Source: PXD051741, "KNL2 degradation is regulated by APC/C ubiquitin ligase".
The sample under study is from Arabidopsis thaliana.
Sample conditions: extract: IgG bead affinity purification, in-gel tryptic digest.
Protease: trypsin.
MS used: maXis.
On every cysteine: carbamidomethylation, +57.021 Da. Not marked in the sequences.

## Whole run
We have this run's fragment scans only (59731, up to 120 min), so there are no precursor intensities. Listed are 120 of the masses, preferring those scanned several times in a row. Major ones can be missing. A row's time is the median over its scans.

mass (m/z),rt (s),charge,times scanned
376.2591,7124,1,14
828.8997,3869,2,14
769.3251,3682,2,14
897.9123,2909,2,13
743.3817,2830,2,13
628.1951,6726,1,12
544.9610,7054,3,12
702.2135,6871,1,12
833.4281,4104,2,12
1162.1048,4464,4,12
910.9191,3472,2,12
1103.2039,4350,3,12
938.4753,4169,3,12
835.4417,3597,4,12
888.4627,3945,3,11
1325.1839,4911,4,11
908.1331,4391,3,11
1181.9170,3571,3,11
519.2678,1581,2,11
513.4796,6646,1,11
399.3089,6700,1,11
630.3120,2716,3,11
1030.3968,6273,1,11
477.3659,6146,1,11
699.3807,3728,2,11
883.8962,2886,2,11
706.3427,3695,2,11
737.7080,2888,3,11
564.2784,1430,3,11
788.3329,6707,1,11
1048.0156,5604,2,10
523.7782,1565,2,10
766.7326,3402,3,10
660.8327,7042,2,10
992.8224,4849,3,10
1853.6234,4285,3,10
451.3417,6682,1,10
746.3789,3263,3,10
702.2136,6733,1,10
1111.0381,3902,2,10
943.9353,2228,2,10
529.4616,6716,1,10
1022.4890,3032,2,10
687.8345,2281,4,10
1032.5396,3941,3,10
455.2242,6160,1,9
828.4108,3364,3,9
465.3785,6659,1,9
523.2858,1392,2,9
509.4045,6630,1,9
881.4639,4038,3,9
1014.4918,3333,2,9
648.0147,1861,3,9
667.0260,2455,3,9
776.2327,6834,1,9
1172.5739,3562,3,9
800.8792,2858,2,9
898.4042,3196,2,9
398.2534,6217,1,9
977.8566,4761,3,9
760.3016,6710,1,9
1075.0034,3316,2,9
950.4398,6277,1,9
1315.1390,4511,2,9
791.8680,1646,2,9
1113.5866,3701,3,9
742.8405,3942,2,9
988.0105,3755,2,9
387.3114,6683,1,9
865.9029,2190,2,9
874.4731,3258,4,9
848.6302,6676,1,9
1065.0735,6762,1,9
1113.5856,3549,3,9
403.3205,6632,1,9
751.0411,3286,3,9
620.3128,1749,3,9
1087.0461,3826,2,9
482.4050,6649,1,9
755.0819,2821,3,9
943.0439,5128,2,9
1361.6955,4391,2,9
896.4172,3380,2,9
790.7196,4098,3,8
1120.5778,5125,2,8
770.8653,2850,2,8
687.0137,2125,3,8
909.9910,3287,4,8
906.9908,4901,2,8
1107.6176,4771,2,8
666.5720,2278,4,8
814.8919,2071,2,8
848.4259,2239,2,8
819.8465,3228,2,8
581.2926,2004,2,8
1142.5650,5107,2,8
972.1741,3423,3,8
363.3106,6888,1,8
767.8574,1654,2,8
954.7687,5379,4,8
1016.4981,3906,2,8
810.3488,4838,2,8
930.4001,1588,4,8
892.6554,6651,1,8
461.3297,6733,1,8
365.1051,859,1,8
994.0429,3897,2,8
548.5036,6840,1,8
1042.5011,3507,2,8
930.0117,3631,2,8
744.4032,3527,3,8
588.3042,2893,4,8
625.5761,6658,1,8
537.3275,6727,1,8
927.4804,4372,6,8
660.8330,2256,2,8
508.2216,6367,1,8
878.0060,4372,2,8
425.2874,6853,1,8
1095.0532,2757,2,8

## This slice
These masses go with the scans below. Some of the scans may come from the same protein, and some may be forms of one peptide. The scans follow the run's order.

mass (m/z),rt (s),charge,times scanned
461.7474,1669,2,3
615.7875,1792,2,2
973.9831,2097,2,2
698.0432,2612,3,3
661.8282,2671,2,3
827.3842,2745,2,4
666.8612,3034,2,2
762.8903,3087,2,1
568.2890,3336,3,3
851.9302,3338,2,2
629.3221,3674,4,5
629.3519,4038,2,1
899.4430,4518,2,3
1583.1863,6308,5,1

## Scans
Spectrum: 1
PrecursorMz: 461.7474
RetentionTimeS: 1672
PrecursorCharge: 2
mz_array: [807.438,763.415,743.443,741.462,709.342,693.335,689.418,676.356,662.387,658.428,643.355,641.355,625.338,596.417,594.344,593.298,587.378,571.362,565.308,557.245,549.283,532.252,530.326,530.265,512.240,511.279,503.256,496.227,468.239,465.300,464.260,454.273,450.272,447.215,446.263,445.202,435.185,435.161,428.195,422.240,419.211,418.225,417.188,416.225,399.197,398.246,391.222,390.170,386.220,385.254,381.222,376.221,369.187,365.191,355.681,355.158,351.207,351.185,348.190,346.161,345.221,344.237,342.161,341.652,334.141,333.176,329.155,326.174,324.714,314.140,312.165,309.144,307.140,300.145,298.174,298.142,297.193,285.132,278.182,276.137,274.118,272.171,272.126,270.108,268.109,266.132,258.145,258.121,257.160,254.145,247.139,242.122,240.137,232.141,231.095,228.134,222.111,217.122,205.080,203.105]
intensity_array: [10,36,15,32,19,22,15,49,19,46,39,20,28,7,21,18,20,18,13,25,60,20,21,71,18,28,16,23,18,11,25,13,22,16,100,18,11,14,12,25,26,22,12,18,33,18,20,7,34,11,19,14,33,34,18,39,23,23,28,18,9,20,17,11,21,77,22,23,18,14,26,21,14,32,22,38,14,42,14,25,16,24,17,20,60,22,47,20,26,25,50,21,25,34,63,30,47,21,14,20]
Peptide call: FVTEIGEK (prob. 0.90)
Protein: Conserved oligomeric Golgi complex subunit 5 (COG5, Q9C9V9)
Peak annotations:
- 333.18: y3
- 446.26: y4
- 676.36: y6
- 348.19: b3
- 258.15: y2-18

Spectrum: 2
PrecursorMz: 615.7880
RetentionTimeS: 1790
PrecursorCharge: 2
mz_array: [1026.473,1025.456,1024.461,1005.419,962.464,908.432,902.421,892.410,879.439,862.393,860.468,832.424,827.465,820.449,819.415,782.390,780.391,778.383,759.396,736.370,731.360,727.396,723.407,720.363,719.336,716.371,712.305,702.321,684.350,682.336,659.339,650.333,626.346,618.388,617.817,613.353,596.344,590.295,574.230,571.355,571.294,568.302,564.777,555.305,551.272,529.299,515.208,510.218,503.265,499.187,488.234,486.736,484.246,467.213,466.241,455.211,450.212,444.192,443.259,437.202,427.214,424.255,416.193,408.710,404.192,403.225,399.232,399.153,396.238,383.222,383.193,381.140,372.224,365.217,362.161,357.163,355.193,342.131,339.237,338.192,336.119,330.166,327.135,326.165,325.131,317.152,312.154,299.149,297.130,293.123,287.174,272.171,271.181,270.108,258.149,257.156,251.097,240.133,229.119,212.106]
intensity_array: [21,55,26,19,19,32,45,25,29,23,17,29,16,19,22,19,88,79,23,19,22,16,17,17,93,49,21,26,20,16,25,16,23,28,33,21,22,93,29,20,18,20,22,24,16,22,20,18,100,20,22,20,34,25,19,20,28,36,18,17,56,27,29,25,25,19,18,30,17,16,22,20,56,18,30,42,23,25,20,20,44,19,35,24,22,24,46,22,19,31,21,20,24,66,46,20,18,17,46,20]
Peptide call: GPDELESPMQK (prob. 0.99)
Protein: Conserved oligomeric Golgi complex subunit 5 (COG5, Q9C9V9)
Peak annotations:
- 503.27: y4
- 590.30: y5
- 719.34: y6
- 832.42: y7
- 270.11: b3
- 399.15: b4
- 258.15: y2-17
- 702.32: y6-17
- 381.14: b4-18

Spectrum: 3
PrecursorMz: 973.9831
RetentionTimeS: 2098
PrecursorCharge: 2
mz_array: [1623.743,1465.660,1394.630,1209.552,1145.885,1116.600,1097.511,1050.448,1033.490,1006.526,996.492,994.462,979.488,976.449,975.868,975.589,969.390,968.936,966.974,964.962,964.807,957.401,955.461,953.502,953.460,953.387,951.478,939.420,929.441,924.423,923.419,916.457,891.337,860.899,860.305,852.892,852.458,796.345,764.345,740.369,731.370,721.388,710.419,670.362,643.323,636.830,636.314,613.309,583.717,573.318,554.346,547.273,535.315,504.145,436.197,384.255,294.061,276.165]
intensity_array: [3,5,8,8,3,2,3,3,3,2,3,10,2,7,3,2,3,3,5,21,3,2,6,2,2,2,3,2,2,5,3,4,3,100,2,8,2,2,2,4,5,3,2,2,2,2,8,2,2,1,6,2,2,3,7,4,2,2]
Peptide call: LLPSAANANTAGTESICTR (prob. 0.99)
Protein: Conserved oligomeric Golgi complex subunit 5 (COG5, Q9C9V9)
Peak annotations:
- 276.17: y2
- 436.20: y3
- 636.31: y5
- 923.42: y8
- 994.46: y9
- 1209.55: y11
- 1394.63: y13
- 1465.66: y14
- 1623.74: y16
- 860.90: y17^2
- 852.46: b9
- 953.50: b10
- 976.45: y9-18
- 721.39: b8-17
- 1006.53: b11-18

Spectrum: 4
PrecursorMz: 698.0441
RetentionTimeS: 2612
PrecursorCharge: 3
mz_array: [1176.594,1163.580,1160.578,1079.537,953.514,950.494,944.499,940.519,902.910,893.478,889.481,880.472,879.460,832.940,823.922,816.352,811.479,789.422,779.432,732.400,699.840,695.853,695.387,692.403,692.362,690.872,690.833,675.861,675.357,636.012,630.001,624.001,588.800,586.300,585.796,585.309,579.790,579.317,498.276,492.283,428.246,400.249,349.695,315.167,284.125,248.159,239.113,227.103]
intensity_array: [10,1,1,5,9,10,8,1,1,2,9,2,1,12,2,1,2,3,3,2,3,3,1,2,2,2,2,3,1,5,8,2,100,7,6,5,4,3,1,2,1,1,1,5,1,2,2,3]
Peptide call: SVQLSNLHTATELLSHSVR (prob. 0.99)
Protein: Conserved oligomeric Golgi complex subunit 5 (COG5, Q9C9V9)
Peak annotations:
- 498.28: y4
- 585.31: y5
- 349.70: y6^2
- 811.48: y7
- 940.52: y8
- 675.86: y12^2
- 732.40: y13^2
- 789.42: y14^2
- 832.94: y15^2
- 889.48: y16^2
- 953.51: y17^2
- 636.01: y17^3
- 315.17: b3
- 428.25: b4
- 879.46: b8
- 823.92: y15-18^2
- 880.47: y16-18^2
- 944.50: y17-18^2
- 950.49: b18-18^2
- 692.36: p-17^3

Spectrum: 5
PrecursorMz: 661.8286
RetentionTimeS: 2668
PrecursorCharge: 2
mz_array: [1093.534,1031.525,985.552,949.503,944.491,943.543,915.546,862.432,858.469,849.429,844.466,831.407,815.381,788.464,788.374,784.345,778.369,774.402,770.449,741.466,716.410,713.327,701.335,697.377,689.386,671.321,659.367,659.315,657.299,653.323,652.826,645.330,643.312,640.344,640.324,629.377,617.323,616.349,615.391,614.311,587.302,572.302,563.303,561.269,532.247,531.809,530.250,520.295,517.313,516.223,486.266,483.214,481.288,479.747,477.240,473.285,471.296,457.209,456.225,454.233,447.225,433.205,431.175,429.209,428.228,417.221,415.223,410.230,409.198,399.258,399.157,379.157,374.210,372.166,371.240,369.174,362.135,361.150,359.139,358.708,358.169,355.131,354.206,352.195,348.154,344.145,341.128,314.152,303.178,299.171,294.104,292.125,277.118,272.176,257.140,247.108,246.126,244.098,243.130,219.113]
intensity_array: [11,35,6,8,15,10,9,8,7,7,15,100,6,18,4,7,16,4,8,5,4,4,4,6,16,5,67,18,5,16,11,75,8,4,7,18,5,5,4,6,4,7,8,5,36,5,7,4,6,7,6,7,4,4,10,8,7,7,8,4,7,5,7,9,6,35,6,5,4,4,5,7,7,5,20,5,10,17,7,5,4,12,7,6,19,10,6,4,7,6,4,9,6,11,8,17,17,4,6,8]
Peptide call: QYSLWLDNQR (prob. 0.99)
Protein: Conserved oligomeric Golgi complex subunit 5 (COG5, Q9C9V9)
Peak annotations:
- 303.18: y2
- 417.22: y3
- 532.25: y4
- 645.33: y5
- 831.41: y6
- 944.49: y7
- 1031.53: y8
- 292.13: b2
- 379.16: b3
- 361.15: b3-18
- 362.14: b3-17
- 652.83: p-18^2
- 653.32: p-18^2 13C

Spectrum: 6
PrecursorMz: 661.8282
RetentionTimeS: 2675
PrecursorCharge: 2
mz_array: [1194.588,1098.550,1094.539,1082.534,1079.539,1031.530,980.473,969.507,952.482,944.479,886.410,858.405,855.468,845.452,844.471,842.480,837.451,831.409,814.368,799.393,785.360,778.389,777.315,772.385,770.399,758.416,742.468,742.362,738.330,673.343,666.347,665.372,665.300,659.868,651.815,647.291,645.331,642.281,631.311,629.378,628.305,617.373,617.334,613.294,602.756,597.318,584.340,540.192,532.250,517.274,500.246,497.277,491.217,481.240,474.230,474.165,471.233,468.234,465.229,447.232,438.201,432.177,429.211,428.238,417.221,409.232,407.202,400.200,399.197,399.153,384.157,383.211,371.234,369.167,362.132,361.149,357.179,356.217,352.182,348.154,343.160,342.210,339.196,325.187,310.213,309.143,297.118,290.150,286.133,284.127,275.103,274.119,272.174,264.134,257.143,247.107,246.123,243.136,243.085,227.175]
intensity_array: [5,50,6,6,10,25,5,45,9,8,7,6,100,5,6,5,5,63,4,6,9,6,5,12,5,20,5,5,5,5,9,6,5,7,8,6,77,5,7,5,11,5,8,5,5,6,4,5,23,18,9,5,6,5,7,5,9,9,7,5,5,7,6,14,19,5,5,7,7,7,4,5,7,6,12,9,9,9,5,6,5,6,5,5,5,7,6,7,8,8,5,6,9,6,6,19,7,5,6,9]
The same precursor as scan 5 and at about the same time. Shared peaks include scan 5's y3, y4, y5, y6 and y8.
Peptide call: QYSLWLDNQR (prob. 0.99)
Protein: Conserved oligomeric Golgi complex subunit 5 (COG5, Q9C9V9)
Peak annotations:
- 417.22: y3
- 532.25: y4
- 645.33: y5
- 831.41: y6
- 1031.53: y8
- 1194.59: y9
- 628.31: y5-17
- 407.20: y6-18^2
- 274.12: b2-18
- 275.10: b2-17
- 361.15: b3-18
- 362.13: b3-17
- 474.23: b4-18
- 264.13: a2
- 343.16: int(LDN)

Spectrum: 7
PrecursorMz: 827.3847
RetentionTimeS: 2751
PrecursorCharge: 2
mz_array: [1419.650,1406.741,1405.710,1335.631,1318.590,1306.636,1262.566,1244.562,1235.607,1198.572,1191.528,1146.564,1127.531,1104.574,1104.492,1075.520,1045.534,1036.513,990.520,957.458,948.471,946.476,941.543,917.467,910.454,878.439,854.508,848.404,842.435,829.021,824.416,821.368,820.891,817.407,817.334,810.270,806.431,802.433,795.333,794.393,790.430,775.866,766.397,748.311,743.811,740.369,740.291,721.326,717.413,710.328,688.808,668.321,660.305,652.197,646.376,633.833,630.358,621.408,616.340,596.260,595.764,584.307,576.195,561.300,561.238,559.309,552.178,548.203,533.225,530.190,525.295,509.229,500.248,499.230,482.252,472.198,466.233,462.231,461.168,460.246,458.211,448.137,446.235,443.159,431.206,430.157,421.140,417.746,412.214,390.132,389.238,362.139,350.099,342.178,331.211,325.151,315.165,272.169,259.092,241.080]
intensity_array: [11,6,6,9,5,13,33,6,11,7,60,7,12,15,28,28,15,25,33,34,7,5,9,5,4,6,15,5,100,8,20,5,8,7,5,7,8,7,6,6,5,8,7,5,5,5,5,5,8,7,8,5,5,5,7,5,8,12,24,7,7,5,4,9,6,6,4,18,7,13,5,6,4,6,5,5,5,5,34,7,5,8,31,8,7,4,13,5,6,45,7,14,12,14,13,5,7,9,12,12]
Peptide call: SFGTDAENDAGSILEK (prob. 0.90)
Protein: hypothetical protein (AN1_LOCUS23255, A0A654G446)
Peak annotations:
- 389.24: y3
- 646.38: y6
- 717.41: y7
- 946.48: y9
- 1075.52: y10
- 1146.56: y11
- 1419.65: y14
- 710.33: y14^2
- 1244.56: y12-17

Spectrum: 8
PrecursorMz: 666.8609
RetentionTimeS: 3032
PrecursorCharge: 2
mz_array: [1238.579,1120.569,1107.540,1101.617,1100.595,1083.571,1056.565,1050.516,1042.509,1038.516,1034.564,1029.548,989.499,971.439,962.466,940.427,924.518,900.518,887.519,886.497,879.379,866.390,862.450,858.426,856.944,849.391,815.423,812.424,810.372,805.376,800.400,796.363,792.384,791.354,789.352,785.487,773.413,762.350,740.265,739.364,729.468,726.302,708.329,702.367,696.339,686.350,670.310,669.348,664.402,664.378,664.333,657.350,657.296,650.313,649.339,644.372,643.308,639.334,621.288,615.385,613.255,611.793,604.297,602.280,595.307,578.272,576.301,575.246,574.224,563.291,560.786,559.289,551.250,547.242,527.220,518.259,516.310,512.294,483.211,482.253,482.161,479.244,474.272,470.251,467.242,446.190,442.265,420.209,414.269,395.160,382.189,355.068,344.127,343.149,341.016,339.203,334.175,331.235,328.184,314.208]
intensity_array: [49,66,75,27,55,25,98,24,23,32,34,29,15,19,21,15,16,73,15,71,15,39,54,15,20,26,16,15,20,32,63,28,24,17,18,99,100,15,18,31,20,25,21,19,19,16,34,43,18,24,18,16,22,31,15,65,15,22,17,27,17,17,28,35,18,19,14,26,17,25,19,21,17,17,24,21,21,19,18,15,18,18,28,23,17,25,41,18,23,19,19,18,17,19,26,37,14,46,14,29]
Peptide call: LVSM[Oxidation]IENLLER (prob. 0.90)
Protein: Conserved oligomeric Golgi complex subunit 5 (COG5, Q9C9V9)
Peak annotations:
- 644.37: y5
- 773.41: y6
- 886.50: y7
- 1120.57: y9
- 560.79: y9^2
- 1056.57: y9-64

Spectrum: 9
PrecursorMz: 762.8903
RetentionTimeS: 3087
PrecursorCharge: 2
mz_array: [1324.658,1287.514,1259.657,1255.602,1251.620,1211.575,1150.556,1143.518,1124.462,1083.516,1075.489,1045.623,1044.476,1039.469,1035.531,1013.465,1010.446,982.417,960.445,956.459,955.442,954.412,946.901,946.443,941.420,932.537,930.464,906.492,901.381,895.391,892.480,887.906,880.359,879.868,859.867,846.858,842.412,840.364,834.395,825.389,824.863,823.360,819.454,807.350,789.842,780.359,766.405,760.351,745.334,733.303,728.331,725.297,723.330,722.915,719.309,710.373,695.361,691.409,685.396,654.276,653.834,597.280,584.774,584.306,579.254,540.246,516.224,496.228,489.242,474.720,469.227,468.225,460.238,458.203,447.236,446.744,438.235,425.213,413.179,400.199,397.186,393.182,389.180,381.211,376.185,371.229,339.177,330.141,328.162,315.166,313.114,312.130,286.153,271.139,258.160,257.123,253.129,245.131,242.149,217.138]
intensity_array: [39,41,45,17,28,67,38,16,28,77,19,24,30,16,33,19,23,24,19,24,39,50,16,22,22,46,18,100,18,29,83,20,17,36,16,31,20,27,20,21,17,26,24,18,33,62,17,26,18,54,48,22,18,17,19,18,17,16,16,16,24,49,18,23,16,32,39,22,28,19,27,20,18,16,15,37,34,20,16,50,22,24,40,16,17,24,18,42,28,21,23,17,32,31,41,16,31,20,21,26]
Peptide call: SIIQQNITSFMDK (prob. 0.99)
Protein: hypothetical protein (AN1_LOCUS23255, A0A654G446)
Peak annotations:
- 393.18: y3
- 540.25: y4
- 728.33: y6
- 1083.52: y9
- 1211.58: y10
- 1324.66: y11
- 469.23: y8-18^2
- 597.28: y10-18^2
- 653.83: y11-18^2
- 710.37: y12-18^2

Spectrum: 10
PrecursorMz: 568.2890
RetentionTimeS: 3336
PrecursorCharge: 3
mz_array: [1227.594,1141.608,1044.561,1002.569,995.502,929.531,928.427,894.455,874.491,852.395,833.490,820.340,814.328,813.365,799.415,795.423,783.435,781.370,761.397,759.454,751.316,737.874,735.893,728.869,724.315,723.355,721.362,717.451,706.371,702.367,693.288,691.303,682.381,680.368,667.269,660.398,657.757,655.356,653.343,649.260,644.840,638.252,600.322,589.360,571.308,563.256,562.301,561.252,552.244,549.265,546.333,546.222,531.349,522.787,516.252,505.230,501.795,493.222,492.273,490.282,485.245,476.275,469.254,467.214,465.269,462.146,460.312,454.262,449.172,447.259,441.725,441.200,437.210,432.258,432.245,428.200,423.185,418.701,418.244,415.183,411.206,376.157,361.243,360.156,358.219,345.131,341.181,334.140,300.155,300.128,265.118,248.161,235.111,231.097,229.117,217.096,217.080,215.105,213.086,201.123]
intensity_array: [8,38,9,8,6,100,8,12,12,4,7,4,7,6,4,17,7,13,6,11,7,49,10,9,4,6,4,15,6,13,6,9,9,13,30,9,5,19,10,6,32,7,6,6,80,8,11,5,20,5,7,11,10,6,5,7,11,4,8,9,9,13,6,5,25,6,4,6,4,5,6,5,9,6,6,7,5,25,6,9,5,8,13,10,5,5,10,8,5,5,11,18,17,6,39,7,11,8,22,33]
Peptide call: DLADFPDPDKIDLTK (prob. 0.99)
Protein: Conserved oligomeric Golgi complex subunit 5 (COG5, Q9C9V9)
Peak annotations:
- 248.16: y2
- 361.24: y3
- 476.28: y4
- 589.36: y5
- 717.45: y6
- 929.53: y8
- 465.27: y8^2
- 1044.56: y9
- 522.79: y9^2
- 1141.61: y10
- 571.31: y10^2
- 644.84: y11^2
- 702.37: y12^2
- 737.87: y13^2
- 229.12: b2
- 300.16: b3
- 415.18: b4
- 1227.59: b11
- 562.30: y10-18^2
- 728.87: y13-18^2
- 201.12: a2
- 213.09: int(PD)
- 334.14: int(ADF)
- 341.18: int(PDK)
- 360.16: int(DFP)
- 682.38: int(PDKIDL)

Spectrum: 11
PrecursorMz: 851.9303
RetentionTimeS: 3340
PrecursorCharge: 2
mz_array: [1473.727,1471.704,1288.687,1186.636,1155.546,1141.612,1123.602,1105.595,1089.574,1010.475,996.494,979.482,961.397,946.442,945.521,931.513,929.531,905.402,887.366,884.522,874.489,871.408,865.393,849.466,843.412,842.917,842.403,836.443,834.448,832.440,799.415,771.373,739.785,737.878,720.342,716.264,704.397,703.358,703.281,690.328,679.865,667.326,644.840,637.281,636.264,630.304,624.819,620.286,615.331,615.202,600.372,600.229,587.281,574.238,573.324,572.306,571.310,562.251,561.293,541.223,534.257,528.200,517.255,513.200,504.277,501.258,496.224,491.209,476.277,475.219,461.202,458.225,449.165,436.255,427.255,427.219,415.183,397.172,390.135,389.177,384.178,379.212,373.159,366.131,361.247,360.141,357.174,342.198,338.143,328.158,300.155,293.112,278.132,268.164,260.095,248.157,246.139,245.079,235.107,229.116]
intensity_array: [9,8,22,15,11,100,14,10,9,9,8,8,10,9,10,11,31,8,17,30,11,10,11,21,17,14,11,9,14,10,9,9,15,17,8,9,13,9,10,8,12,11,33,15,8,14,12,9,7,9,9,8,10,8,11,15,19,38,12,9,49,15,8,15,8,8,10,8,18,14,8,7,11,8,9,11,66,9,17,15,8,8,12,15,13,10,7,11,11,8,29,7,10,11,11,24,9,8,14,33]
Same neutral mass as scan 10, at another charge and at about the same time. The peaks in common include scan 10's y2, y3, y4, y8, y10, y10^2, y11^2 and y13^2.
Peptide call: DLADFPDPDKIDLTK (prob. 0.99)
Protein: Conserved oligomeric Golgi complex subunit 5 (COG5, Q9C9V9)
Peak annotations:
- 248.16: y2
- 361.25: y3
- 476.28: y4
- 929.53: y8
- 1141.61: y10
- 571.31: y10^2
- 1288.69: y11
- 644.84: y11^2
- 737.88: y13^2
- 229.12: b2
- 300.16: b3
- 415.18: b4
- 562.25: b5
- 1123.60: y10-18
- 397.17: b4-18
- 534.26: a5
- 842.92: p-18^2
- 843.41: p-17^2

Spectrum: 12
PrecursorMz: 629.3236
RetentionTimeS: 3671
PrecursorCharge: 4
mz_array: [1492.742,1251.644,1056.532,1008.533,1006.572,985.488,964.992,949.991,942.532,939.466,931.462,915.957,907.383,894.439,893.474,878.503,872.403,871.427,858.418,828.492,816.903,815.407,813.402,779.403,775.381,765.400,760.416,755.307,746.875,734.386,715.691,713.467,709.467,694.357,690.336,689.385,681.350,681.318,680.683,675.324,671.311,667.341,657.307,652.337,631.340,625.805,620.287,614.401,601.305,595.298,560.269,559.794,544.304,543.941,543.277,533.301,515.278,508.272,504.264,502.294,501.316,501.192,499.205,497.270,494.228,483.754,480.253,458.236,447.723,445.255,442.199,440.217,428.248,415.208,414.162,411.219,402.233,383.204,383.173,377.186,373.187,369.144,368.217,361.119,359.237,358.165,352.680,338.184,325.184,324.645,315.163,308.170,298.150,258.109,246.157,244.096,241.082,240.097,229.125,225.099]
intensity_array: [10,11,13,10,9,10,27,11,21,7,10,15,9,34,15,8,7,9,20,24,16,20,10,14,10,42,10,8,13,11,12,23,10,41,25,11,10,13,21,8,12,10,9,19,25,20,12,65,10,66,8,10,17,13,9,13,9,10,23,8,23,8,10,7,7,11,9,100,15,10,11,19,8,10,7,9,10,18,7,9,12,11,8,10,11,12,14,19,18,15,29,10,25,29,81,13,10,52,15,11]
Peptide call: EQISQVLSHIQDEIEAVHPDAR (prob. 0.90)
Protein: Conserved oligomeric Golgi complex subunit 5 (COG5, Q9C9V9)
Peak annotations:
- 246.16: y2
- 458.24: y4
- 595.30: y5
- 298.15: y5^2
- 694.36: y6
- 765.40: y7
- 383.20: y7^2
- 894.44: y8
- 447.72: y8^2
- 504.26: y9^2
- 690.34: y12^2
- 1492.74: y13
- 746.88: y13^2
- 815.41: y14^2
- 543.94: y14^3
- 964.99: y17^2
- 258.11: b2
- 229.13: y2-17
- 560.27: y10-17^2
- 681.32: y12-18^2
- 240.10: b2-18
- 241.08: b2-17
- 440.22: b4-18
- 667.34: b6-18
- 559.79: b10-17^2
- 681.35: b12-17^2
- 225.10: int(SH)
- 308.17: int(AVH)
- 338.18: int(LSH)
- 428.25: int(ISQV)

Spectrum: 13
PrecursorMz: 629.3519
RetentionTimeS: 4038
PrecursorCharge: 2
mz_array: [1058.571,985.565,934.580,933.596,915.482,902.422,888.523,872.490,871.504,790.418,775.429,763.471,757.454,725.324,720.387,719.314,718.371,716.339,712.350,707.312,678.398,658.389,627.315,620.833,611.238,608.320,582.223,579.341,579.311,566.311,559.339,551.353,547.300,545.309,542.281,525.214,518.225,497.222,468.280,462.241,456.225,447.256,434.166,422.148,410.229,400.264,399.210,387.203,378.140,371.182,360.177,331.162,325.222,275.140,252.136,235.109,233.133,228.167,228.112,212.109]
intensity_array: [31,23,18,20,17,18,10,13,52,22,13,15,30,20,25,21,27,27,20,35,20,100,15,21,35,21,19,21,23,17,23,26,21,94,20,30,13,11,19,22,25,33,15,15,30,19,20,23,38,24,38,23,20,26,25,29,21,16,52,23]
Peptide call: SLWNVIADIAR (prob. 0.90)
Protein: tRNA(adenine(34)) deaminase, chloroplastic (TADA, Q9S7I0)
Peak annotations:
- 545.31: y5
- 658.39: y6
- 757.45: y7
- 871.50: y8
- 387.20: b3
- 620.83: p-17^2

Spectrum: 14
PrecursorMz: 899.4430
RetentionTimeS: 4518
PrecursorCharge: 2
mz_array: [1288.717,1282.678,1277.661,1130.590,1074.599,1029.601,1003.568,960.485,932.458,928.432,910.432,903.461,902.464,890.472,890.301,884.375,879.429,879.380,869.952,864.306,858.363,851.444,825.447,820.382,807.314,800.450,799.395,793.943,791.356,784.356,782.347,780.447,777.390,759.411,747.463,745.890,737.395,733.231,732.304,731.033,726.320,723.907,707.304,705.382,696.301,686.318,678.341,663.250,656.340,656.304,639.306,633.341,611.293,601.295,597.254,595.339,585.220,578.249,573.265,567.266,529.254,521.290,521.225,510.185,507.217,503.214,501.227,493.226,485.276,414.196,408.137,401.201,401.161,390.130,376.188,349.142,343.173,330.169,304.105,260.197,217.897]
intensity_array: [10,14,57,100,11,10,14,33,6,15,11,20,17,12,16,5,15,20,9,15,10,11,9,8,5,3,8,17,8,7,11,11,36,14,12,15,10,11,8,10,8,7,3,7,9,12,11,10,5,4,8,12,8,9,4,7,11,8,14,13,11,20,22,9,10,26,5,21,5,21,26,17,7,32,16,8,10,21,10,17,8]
Peptide call: EYDLFGIDVIDEEIK (prob. 0.90)
Protein: Conserved oligomeric Golgi complex subunit 5 (COG5, Q9C9V9)
Peak annotations:
- 260.20: y2
- 960.49: y8
- 1130.59: y10
- 1277.66: y11
- 408.14: b3
- 521.23: b4
- 390.13: b3-18
- 503.21: b4-18
- 707.30: b6-18
- 820.38: b7-18
- 493.23: a4
- 376.19: int(DLF)

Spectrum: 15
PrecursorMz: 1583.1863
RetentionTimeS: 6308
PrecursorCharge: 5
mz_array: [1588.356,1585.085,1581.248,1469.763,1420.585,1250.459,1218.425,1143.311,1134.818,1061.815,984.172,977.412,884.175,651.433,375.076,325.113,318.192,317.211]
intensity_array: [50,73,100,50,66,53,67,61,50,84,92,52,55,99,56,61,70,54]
Peptide call: not identified

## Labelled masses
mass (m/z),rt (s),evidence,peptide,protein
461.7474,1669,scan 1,FVTEIGEK,COG5
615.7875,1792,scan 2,GPDELESPMQK,COG5
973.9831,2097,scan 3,LLPSAANANTAGTESICTR,COG5
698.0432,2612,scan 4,SVQLSNLHTATELLSHSVR,COG5
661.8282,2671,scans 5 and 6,QYSLWLDNQR,COG5
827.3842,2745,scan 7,SFGTDAENDAGSILEK,hypothetical protein (A0A654G446)
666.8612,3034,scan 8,LVSM[Oxidation]IENLLER,COG5
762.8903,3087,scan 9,SIIQQNITSFMDK,hypothetical protein (A0A654G446)
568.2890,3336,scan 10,DLADFPDPDKIDLTK,COG5
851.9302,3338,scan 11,DLADFPDPDKIDLTK,COG5
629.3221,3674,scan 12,EQISQVLSHIQDEIEAVHPDAR,COG5
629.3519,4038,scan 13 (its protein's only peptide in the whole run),SLWNVIADIAR,TADA (rests on one peptide)
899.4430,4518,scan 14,EYDLFGIDVIDEEIK,COG5
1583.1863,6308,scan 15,no label,-

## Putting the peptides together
- Scans 1, 2, 3, 4, 5, 6, 8, 10, 11, 12 and 14: 9 peptides of Conserved oligomeric Golgi complex subunit 5 (COG5, Q9C9V9). These scans cover residues 154-172, 182-196, 210-232, 411-421, 482-503, 647-665, 760-770 and 777-786 of its 832 residues.
- Scans 7 and 9: 2 peptides of hypothetical protein (AN1_LOCUS23255, A0A654G446). These scans cover residues 309-324 and 548-560 of its 736 residues.